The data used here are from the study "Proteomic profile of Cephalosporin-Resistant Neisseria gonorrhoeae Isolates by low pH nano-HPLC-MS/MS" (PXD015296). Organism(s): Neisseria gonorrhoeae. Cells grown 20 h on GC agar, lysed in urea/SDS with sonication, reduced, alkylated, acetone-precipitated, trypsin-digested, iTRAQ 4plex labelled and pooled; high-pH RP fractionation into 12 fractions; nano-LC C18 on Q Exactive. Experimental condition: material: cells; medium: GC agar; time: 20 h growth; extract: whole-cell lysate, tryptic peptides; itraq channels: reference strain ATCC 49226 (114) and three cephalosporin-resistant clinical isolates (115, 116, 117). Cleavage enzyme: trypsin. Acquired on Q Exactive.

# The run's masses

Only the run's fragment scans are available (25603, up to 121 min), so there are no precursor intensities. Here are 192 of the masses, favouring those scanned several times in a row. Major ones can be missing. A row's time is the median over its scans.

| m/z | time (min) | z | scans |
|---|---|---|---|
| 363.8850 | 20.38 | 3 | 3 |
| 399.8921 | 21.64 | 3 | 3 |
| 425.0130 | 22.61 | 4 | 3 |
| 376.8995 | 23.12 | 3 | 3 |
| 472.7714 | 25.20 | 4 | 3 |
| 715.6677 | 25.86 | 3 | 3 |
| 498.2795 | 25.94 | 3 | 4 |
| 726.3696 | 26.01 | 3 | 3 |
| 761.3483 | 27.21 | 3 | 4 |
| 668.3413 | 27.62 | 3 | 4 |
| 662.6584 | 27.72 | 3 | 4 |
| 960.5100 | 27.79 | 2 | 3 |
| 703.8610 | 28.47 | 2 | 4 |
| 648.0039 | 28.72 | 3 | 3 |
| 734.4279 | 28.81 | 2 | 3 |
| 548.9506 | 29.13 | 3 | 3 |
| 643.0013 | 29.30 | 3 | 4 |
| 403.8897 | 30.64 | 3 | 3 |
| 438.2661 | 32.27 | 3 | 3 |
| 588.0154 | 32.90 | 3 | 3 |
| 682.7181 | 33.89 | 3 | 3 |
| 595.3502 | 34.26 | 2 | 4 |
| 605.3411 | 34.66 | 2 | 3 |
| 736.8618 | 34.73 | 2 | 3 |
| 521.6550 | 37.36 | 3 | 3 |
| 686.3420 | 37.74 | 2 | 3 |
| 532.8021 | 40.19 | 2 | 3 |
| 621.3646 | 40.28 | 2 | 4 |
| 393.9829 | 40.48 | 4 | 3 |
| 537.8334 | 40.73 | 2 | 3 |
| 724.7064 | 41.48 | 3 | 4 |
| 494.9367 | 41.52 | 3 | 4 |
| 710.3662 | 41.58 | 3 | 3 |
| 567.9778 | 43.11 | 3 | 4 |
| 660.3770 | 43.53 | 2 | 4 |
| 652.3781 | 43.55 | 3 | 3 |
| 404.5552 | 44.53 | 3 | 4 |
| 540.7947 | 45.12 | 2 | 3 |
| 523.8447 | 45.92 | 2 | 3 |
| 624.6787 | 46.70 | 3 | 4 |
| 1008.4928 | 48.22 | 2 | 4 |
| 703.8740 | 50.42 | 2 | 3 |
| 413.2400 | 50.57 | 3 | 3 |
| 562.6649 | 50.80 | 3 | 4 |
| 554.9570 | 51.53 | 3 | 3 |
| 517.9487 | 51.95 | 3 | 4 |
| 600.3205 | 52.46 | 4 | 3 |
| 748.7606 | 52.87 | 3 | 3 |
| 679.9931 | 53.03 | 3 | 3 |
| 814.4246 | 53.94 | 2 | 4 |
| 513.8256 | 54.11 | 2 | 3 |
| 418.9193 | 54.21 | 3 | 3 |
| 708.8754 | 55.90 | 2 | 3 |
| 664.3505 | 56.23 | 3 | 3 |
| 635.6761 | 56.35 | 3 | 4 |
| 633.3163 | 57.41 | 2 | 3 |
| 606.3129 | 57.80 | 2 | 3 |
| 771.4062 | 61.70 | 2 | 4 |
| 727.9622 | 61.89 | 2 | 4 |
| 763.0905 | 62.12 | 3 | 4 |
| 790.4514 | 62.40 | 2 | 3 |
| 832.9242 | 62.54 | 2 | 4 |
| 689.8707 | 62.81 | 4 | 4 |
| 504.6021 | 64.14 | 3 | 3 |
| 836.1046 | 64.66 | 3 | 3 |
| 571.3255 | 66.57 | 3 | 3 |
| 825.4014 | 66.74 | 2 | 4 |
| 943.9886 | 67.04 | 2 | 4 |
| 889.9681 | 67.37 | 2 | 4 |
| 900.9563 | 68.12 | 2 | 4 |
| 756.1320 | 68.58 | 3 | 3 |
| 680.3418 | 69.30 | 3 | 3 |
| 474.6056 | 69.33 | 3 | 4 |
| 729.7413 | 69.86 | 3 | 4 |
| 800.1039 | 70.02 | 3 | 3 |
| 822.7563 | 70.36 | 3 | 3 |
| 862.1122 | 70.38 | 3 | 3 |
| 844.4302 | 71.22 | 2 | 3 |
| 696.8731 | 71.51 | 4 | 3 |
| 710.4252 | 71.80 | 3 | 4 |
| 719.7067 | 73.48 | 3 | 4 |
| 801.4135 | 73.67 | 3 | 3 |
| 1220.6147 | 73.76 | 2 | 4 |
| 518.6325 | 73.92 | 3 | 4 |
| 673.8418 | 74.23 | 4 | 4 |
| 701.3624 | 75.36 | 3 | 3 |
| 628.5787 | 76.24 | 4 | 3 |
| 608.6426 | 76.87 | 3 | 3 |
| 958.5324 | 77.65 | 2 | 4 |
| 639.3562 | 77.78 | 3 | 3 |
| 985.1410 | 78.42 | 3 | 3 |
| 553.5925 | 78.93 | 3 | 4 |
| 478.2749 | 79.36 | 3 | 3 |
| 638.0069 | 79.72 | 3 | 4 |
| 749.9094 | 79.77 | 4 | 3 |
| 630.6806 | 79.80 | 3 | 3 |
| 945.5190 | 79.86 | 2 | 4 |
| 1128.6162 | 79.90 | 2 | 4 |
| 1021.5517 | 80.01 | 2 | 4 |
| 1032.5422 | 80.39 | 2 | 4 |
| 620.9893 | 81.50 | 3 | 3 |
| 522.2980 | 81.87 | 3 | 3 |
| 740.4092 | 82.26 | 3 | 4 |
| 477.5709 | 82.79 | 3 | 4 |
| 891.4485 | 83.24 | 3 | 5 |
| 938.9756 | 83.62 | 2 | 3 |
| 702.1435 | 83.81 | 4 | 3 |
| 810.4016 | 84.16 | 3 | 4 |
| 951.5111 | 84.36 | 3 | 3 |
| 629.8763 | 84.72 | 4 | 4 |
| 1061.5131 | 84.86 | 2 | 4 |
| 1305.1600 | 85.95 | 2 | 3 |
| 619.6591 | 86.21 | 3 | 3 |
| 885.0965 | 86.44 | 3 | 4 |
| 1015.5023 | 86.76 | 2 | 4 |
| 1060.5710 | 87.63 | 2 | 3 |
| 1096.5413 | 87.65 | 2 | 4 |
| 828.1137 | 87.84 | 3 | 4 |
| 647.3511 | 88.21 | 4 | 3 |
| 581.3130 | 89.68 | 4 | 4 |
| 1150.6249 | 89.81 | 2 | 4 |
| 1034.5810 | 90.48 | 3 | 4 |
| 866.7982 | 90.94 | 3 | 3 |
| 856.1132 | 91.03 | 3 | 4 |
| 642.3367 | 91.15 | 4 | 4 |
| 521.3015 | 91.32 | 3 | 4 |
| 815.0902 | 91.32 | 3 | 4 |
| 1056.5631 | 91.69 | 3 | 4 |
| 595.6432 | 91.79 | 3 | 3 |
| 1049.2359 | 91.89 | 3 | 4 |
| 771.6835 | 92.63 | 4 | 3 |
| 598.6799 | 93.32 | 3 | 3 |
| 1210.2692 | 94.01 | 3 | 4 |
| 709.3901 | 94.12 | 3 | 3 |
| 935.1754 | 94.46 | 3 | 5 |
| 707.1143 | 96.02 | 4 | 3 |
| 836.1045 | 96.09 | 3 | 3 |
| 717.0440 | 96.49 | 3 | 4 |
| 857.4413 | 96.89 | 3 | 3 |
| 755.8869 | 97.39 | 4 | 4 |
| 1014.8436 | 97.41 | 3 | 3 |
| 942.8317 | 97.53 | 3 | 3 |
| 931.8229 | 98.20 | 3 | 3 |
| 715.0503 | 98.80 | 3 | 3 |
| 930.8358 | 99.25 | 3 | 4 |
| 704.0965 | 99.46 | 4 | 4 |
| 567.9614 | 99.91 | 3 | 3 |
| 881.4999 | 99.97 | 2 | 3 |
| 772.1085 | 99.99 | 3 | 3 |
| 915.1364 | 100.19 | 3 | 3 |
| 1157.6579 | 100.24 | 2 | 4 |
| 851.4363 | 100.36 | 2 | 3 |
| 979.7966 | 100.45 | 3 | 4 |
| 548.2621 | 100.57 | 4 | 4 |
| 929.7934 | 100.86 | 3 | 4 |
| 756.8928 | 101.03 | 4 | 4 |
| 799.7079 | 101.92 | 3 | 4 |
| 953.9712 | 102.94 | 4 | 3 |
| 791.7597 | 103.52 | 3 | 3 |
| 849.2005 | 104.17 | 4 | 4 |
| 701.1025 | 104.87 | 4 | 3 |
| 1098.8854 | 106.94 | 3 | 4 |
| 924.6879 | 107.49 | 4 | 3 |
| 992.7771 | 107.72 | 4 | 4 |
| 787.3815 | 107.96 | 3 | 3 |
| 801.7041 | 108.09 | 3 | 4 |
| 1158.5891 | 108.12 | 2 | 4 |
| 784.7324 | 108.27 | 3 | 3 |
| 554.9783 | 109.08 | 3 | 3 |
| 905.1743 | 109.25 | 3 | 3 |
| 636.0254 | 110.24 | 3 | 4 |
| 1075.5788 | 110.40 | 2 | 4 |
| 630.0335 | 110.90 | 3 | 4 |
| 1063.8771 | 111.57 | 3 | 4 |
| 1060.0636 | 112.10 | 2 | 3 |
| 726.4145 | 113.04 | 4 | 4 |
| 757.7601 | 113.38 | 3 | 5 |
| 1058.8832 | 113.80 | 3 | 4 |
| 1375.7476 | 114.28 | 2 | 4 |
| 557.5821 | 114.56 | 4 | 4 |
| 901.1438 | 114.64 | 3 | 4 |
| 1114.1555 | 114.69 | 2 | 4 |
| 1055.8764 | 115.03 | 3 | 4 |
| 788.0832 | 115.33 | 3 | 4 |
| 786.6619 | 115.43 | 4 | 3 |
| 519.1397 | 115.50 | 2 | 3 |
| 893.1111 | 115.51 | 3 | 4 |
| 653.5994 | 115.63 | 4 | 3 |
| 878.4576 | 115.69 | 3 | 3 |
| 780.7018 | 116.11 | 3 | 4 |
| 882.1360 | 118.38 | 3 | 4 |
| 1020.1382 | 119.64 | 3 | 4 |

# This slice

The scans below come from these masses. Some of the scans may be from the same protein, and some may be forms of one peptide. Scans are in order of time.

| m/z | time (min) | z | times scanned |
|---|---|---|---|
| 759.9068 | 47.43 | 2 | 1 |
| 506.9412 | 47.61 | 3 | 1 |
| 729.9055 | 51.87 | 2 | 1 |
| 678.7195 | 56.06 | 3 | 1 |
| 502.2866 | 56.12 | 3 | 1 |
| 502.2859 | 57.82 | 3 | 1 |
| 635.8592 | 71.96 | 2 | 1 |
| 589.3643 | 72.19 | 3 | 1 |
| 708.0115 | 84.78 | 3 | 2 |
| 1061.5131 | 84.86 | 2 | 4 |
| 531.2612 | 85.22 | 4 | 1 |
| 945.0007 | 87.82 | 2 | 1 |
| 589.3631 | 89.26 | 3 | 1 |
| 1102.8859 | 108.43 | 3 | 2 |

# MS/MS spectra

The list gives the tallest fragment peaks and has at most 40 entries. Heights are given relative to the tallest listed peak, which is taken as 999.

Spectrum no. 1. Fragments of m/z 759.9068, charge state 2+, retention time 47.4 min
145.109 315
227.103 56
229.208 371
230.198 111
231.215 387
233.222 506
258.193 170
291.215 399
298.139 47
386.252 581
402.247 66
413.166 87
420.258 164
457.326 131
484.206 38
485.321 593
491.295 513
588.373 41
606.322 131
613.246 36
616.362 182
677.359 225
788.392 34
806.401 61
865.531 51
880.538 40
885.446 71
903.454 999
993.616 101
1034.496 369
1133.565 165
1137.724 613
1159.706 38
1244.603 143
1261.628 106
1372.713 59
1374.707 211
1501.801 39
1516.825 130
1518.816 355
Candidate: [+144.1021]-IQVMPEADAEK[+144.1021]
Certainty: 0.99
Annotated peaks: 145.109 (intact tag); 227.103 (internal PE); 230.198 (a_1); 258.193 (b_1); 291.215 (y_1); 298.139 (internal PEA); 386.252 (b_2); 402.247 (y_2-H2O); 413.166 (internal PEAD); 420.258 (y_2); 457.326 (a_3); 484.206 (internal PEADA); 485.321 (b_3); 491.295 (y_3); 606.322 (y_4); 613.246 (internal PEADAE); 616.362 (b_4); 677.359 (y_5); 788.392 (y_6-H2O); 806.401 (y_6); 885.446 (y_7-H2O); 903.454 (y_7); 1034.496 (y_8); 1133.565 (y_9); 1244.603 (y_10-NH3); 1261.628 (y_10); 1518.816 (prec)

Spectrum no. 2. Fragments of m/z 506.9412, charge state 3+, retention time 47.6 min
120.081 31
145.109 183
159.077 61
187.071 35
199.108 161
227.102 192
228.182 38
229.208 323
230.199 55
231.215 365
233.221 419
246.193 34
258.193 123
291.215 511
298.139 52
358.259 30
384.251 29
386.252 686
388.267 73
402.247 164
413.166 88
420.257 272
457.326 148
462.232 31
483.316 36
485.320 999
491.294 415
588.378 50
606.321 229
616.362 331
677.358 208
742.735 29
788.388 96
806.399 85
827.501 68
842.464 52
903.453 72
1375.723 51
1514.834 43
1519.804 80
The same neutral mass as scan 1, at another charge and at about the same time. The peaks in common include that scan's b_4, y_1, y_2, y_3, y_4, y_5, y_6 and y_7.
Candidate: [+144.1021]-IQVMPEADAEK[+144.1021]
Certainty: 0.99
Annotated peaks: 145.109 (intact tag); 159.077 (internal AD-CO); 187.071 (internal AD); 199.108 (internal PE-CO); 227.102 (internal PE); 230.199 (a_1); 258.193 (b_1); 291.215 (y_1); 298.139 (internal PEA); 358.259 (a_2); 386.252 (b_2); 402.247 (y_2-H2O); 413.166 (internal PEAD); 420.257 (y_2); 457.326 (a_3); 485.320 (b_3); 491.294 (y_3); 606.321 (y_4); 616.362 (b_4); 677.358 (y_5); 788.388 (y_6-H2O); 806.399 (y_6); 903.453 (y_7)

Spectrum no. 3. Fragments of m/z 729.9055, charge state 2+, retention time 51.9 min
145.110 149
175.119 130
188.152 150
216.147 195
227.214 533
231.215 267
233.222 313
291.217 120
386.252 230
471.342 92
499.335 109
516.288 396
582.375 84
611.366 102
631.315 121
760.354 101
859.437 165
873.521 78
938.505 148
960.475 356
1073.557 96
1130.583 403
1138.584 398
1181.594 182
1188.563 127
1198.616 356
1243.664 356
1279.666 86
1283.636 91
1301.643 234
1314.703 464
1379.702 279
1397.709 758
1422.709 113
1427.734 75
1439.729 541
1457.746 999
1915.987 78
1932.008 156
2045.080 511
Candidate: [+144.1021]-ALGLTVEDAQAAR
Certainty: 0.99
Annotated peaks: 145.110 (intact tag); 175.119 (y_1); 188.152 (a_1); 216.147 (b_1); 386.252 (b_3); 471.342 (a_4); 499.335 (b_4); 516.288 (y_5); 582.375 (b_5-H2O); 631.315 (y_6); 760.354 (y_7); 960.475 (y_9); 1073.557 (y_10); 1130.583 (y_11); 1243.664 (y_12)

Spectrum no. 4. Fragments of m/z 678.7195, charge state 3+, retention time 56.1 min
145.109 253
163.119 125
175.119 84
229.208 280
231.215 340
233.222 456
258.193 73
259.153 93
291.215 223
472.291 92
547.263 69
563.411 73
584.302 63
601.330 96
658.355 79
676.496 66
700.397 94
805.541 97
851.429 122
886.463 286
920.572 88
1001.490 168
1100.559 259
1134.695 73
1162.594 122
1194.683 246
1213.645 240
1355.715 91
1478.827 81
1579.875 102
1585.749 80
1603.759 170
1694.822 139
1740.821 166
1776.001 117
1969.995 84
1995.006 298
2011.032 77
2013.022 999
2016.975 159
Candidate: [+144.1021]-NPVTSGAETIDELK[+144.1021]K[+144.1021]
Certainty: 0.99
Annotated peaks: 145.109 (intact tag); 259.153 (b_1); 291.215 (y_1); 563.411 (y_2); 676.496 (y_3); 805.541 (y_4); 920.572 (y_5); 1001.490 (b_9); 1134.695 (y_7); 1478.827 (y_11); 1579.875 (y_12); 1776.001 (y_14)

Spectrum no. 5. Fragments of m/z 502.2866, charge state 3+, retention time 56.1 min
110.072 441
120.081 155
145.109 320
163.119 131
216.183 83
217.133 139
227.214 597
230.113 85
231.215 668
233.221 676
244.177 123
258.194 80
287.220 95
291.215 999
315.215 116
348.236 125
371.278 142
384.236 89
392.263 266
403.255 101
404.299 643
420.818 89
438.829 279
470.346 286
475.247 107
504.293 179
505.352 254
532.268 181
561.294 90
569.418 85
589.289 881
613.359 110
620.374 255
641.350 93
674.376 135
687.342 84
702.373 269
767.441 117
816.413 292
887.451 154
Candidate: [+144.1021]-VPYHPFDLTK[+144.1021]
Certainty: 0.99
Annotated peaks: 110.072 (imm(H)); 120.081 (imm(F)); 145.109 (intact tag); 216.183 (a_1); 244.177 (b_1); 291.215 (y_1); 392.263 (y_2); 504.293 (b_3); 505.352 (y_3); 613.359 (a_4); 620.374 (y_4); 641.350 (b_4); 767.441 (y_5)
Looks chimeric with: [+144.1021]-GLC[+57.0215]GGLNANVLK[+144.1021]/3 at m/z 501.96, with 315.215 (b_2); 404.299 (y_2); 475.247 (b_3); 532.268 (b_4); 589.289 (b_5); 702.373 (b_6); 816.413 (b_7); 887.451 (b_8)

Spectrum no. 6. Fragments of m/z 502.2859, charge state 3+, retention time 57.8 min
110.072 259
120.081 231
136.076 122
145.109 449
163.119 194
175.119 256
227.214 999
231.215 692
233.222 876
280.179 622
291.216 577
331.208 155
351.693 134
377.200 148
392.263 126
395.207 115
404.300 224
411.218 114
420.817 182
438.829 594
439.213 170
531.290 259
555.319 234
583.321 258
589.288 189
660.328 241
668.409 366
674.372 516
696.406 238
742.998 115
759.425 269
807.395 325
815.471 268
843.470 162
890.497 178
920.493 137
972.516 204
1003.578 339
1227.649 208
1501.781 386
Candidate: [+144.1021]-VPYHPFDLTK[+144.1021]
Certainty: 0.60
Annotated peaks: 110.072 (imm(H)); 120.081 (imm(F)); 136.076 (imm(Y)); 145.109 (intact tag); 291.216 (y_1); 392.263 (y_2)

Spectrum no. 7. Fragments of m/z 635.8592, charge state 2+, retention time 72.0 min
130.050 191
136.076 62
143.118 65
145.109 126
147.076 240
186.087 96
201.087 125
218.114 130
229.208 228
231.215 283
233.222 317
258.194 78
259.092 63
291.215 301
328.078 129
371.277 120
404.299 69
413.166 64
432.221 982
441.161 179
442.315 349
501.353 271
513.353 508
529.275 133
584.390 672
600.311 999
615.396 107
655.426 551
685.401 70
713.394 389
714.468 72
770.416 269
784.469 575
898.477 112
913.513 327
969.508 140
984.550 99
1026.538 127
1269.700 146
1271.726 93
Candidate: [+144.1021]-ATDPALGQAGLL
Certainty: 0.99
Annotated peaks: 145.109 (intact tag); 432.221 (b_3); 529.275 (b_4); 600.311 (b_5); 685.401 (a_6); 713.394 (b_6); 770.416 (b_7); 898.477 (b_8); 969.508 (b_9); 1026.538 (b_10)

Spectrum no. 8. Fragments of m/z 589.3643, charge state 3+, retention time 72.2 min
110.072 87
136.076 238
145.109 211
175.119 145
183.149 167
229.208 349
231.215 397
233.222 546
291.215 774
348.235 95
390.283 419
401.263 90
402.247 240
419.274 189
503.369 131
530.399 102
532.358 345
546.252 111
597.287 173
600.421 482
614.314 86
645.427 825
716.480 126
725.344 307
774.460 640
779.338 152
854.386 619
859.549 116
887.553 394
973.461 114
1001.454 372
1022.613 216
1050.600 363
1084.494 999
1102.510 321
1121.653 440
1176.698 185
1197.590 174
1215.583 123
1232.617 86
Candidate: [+144.1021]-LK[+144.1021]DELYAILQK[+144.1021]
Certainty: 0.99
Annotated peaks: 136.076 (imm(Y)); 145.109 (intact tag); 291.215 (y_1); 401.263 (y_2-H2O); 402.247 (y_2-NH3); 419.274 (y_2); 530.399 (b_2); 532.358 (y_3); 645.427 (b_3); 716.480 (y_5); 774.460 (b_4); 859.549 (a_5); 887.553 (b_5); 1022.613 (a_6); 1050.600 (b_6); 1121.653 (b_7)
Looks chimeric with: [+144.1021]-NNSHQEFTLQATLQPIVK[+144.1021]/4 at m/z 589.82, with 390.283 (y_2); 503.369 (y_3); 597.287 (b_4); 600.421 (y_4); 725.344 (b_5); 854.386 (b_6); 1001.454 (b_7); 1102.510 (b_8); 1215.583 (b_9)

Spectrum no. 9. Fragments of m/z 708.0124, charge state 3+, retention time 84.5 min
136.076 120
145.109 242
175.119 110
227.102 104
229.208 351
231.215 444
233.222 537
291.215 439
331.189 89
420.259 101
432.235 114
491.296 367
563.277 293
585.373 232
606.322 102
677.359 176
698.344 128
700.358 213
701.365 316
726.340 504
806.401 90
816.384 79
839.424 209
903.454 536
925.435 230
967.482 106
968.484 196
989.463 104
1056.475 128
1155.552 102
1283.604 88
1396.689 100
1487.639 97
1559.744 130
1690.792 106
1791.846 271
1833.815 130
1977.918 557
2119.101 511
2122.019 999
Compared with scan 2, the neutral mass is about 603.21 Da heavier. Recurring here: that scan's y_1, y_2, y_3, y_4 and y_5.
Candidate: [+144.1021]-WTMYIQVMPEADAEK[+144.1021] plus a sodium ion in place of a proton (+21.982 Da), site not determined
Certainty: 0.90
Annotated peaks: 136.076 (imm(Y)); 145.109 (intact tag); 291.215 (y_1); 331.189 (b_1); 420.259 (y_2); 432.235 (b_2); 491.296 (y_3); 563.277 (b_3); 606.322 (y_4); 677.359 (y_5); 698.344 (a_4); 726.340 (b_4); 839.424 (b_5); 925.435 (y_7); 967.482 (b_6); 1056.475 (y_8); 1155.552 (y_9); 1283.604 (y_10); 1396.689 (y_11); 1559.744 (y_12); 1690.792 (y_13); 1791.846 (y_14); 2122.019 (prec)

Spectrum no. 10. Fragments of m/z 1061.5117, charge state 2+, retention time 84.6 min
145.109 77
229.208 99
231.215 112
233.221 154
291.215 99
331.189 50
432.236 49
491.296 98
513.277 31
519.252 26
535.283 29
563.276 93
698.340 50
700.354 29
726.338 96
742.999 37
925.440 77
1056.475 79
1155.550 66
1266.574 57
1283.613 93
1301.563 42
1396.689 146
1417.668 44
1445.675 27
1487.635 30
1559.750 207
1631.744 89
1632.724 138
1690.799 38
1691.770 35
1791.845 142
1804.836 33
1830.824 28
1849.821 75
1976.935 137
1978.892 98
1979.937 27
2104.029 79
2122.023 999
Same neutral mass as scan 9, at another charge and at about the same time. Recurring here: that scan's y_7, y_8, y_9, y_10, y_11, y_12, y_13 and y_14.
Candidate: [+144.1021]-WTMYIQVMPEADAEK[+144.1021] with a sodium ion in place of a proton (+21.982 Da) (unlocalised)
Certainty: 0.90
Annotated peaks: 145.109 (intact tag); 291.215 (y_1); 331.189 (b_1); 432.236 (b_2); 491.296 (y_3); 535.283 (a_3); 563.276 (b_3); 726.338 (b_4); 925.440 (y_7); 1056.475 (y_8); 1155.550 (y_9); 1266.574 (y_10-NH3); 1283.613 (y_10); 1396.689 (y_11); 1417.668 (a_10); 1445.675 (b_10); 1559.750 (y_12); 1631.744 (b_12); 1690.799 (y_13); 1791.845 (y_14); 2122.023 (prec)

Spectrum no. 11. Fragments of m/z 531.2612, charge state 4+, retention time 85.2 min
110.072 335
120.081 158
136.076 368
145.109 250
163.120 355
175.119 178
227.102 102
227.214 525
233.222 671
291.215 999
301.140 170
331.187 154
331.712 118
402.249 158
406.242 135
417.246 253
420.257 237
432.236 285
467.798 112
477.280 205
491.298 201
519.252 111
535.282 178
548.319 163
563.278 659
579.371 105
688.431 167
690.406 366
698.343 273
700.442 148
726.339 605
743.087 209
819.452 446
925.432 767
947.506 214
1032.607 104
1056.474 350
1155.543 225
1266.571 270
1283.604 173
Same neutral mass as scan 9, at another charge. Shared peaks include scan 9's b_4, y_1, y_2, y_3, y_7, y_8, y_9 and y_10.
Candidate: [+144.1021]-WTMYIQVMPEADAEK[+144.1021] with a sodium ion in place of a proton (+21.982 Da); the site is not settled
Certainty: 0.90
Annotated peaks: 136.076 (imm(Y)); 145.109 (intact tag); 291.215 (y_1); 331.187 (b_1); 402.249 (y_2-H2O); 420.257 (y_2); 432.236 (b_2); 491.298 (y_3); 535.282 (a_3); 563.278 (b_3); 698.343 (a_4); 726.339 (b_4); 925.432 (y_7); 1056.474 (y_8); 1155.543 (y_9); 1266.571 (y_10-NH3); 1283.604 (y_10)

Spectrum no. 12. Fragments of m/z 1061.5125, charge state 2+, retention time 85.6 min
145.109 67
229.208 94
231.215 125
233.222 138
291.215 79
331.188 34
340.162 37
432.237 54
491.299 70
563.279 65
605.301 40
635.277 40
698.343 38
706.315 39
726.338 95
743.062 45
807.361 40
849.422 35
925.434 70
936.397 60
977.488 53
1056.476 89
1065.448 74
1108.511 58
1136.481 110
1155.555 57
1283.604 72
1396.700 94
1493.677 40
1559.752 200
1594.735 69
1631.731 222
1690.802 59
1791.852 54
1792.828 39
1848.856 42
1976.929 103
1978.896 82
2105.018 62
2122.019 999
The same precursor as scan 10. Shared peaks include that scan's y_7, y_8, y_9, y_10, y_11, y_12, y_13 and y_14.
Candidate: [+144.1021]-WTMYIQVMPEADAEK[+144.1021] plus a sodium ion in place of a proton (+21.982 Da), site not determined
Certainty: 0.90
Annotated peaks: 145.109 (intact tag); 291.215 (y_1); 331.188 (b_1); 432.237 (b_2); 491.299 (y_3); 563.279 (b_3); 698.343 (a_4); 726.338 (b_4); 925.434 (y_7); 1056.476 (y_8); 1155.555 (y_9); 1283.604 (y_10); 1396.700 (y_11); 1559.752 (y_12); 1631.731 (b_12); 1690.802 (y_13); 1791.852 (y_14); 2122.019 (prec)

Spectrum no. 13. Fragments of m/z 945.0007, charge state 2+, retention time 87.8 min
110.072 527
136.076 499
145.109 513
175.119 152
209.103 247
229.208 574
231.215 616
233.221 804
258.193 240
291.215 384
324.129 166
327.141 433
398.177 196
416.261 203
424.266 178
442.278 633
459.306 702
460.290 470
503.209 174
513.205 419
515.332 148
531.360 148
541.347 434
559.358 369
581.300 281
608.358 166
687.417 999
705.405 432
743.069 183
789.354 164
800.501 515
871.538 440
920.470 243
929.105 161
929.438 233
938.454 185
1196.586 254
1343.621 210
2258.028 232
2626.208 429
Candidate: unassigned

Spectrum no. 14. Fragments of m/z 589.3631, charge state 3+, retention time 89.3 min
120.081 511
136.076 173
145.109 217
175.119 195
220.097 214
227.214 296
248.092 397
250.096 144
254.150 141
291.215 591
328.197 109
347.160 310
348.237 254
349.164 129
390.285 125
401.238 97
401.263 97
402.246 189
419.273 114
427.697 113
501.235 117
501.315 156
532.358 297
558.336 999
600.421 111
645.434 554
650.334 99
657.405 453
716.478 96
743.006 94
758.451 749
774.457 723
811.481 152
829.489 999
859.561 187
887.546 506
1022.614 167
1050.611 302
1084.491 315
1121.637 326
Same precursor as scan 8, but 17 min later. Shared peaks include scan 8's b_4, b_5, b_6, b_7, y_1, y_2, y_3 and y_5.
Candidate: [+144.1021]-LK[+144.1021]DELYAILQK[+144.1021]
Certainty: 0.99
Annotated peaks: 136.076 (imm(Y)); 145.109 (intact tag); 291.215 (y_1); 401.263 (y_2-H2O); 402.246 (y_2-NH3); 419.273 (y_2); 532.358 (y_3); 645.434 (y_4); 716.478 (y_5); 774.457 (b_4); 887.546 (b_5); 1022.614 (a_6); 1050.611 (b_6); 1121.637 (b_7)

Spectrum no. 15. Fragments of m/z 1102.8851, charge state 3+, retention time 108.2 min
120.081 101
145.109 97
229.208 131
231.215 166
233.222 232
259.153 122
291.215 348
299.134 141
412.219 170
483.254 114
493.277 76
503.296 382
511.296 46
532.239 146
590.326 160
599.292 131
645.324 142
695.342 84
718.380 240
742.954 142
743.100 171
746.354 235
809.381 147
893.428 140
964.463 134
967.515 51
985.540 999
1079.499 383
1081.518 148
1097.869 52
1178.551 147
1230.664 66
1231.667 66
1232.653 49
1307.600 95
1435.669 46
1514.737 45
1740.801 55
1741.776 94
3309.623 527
Candidate: [+144.1021]-NPENFFADVEQSAFAPSNLVPGIGASPDK[+144.1021]
Certainty: 0.99
Annotated peaks: 120.081 (imm(F)); 145.109 (intact tag); 259.153 (b_1); 291.215 (y_1); 299.134 (internal PSN); 412.219 (internal PSNL); 483.254 (internal PGIGAS); 493.277 (y_9^2); 503.296 (y_3); 590.326 (y_4); 599.292 (b_4); 718.380 (y_6); 746.354 (b_5); 893.428 (b_6); 964.463 (b_7); 985.540 (y_9); 1079.499 (b_8); 1178.551 (b_9); 1307.600 (b_10); 1435.669 (b_11); 1740.801 (b_14)

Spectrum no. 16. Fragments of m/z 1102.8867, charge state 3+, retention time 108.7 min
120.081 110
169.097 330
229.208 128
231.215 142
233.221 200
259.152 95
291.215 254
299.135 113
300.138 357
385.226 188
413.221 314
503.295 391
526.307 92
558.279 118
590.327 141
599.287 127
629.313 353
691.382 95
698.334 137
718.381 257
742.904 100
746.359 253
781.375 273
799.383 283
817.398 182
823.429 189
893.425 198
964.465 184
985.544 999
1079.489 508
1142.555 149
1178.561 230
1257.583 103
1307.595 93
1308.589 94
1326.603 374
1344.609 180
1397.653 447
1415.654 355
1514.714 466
The same precursor as scan 15. Shared peaks include scan 15's b_8, b_9, b_10, y_1, y_3, y_4, y_6 and y_9.
Candidate: [+144.1021]-NPENFFADVEQSAFAPSNLVPGIGASPDK[+144.1021]
Certainty: 0.90
Annotated peaks: 120.081 (imm(F)); 169.097 (internal AP); 259.152 (b_1); 291.215 (y_1); 299.135 (internal PSN); 503.295 (y_3); 590.327 (y_4); 599.287 (b_4); 691.382 (y_13-NH3^2); 718.381 (y_6); 746.359 (b_5); 893.425 (b_6); 964.465 (b_7); 985.544 (y_9); 1079.489 (b_8); 1178.561 (b_9); 1307.595 (b_10); 1308.589 (b_10 iso1)

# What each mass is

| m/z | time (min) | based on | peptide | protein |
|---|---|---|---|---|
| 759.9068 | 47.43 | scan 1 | [+144.1021]-IQVMPEADAEK[+144.1021] | Catalase (B4RR54) |
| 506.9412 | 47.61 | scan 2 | [+144.1021]-IQVMPEADAEK[+144.1021] | Catalase (B4RR54) |
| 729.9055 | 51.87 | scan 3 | [+144.1021]-ALGLTVEDAQAAR | Catalase (B4RR54) |
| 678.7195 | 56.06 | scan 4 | [+144.1021]-NPVTSGAETIDELK[+144.1021]K[+144.1021] | DUF465 domain-containing protein (A0AB74EUN2) |
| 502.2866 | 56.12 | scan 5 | [+144.1021]-VPYHPFDLTK[+144.1021] | Catalase (B4RR54) |
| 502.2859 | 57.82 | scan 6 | [+144.1021]-VPYHPFDLTK[+144.1021] (uncertain) | Catalase (B4RR54), if the peptide is right |
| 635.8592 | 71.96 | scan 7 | [+144.1021]-ATDPALGQAGLL | Catalase (B4RR54) |
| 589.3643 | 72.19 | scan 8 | [+144.1021]-LK[+144.1021]DELYAILQK[+144.1021] | DUF465 domain-containing protein (A0AB74EUN2) |
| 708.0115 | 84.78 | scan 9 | [+144.1021]-WTMYIQVMPEADAEK[+144.1021] with a sodium ion in place of a proton (+21.982 Da); the site is not settled | Catalase (B4RR54) |
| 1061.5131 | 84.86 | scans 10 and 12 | [+144.1021]-WTMYIQVMPEADAEK[+144.1021] with a sodium ion in place of a proton (+21.982 Da) (unlocalised) | Catalase (B4RR54) |
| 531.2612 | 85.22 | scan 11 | [+144.1021]-WTMYIQVMPEADAEK[+144.1021] + a sodium ion in place of a proton (+21.982 Da) (site open) | Catalase (B4RR54) |
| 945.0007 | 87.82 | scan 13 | unlabelled | - |
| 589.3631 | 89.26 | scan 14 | [+144.1021]-LK[+144.1021]DELYAILQK[+144.1021] | DUF465 domain-containing protein (A0AB74EUN2) |
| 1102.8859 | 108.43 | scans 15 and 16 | [+144.1021]-NPENFFADVEQSAFAPSNLVPGIGASPDK[+144.1021] | Catalase (B4RR54) |

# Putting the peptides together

- Scans 1, 2, 3, 5, 7, 9, 10, 11, 12, 15 and 16: 6 peptides of Catalase (NGK_2512, B4RR54). These scans cover residues 261-285, 305-333 and 480-504 of its 504 residues. Scan 6 may belong here too.
- Scans 4, 8 and 14: 2 peptides of DUF465 domain-containing protein (ESCNG_50020, A0AB74EUN2). These scans cover residues 95-109 and 114-124 of its 128 residues.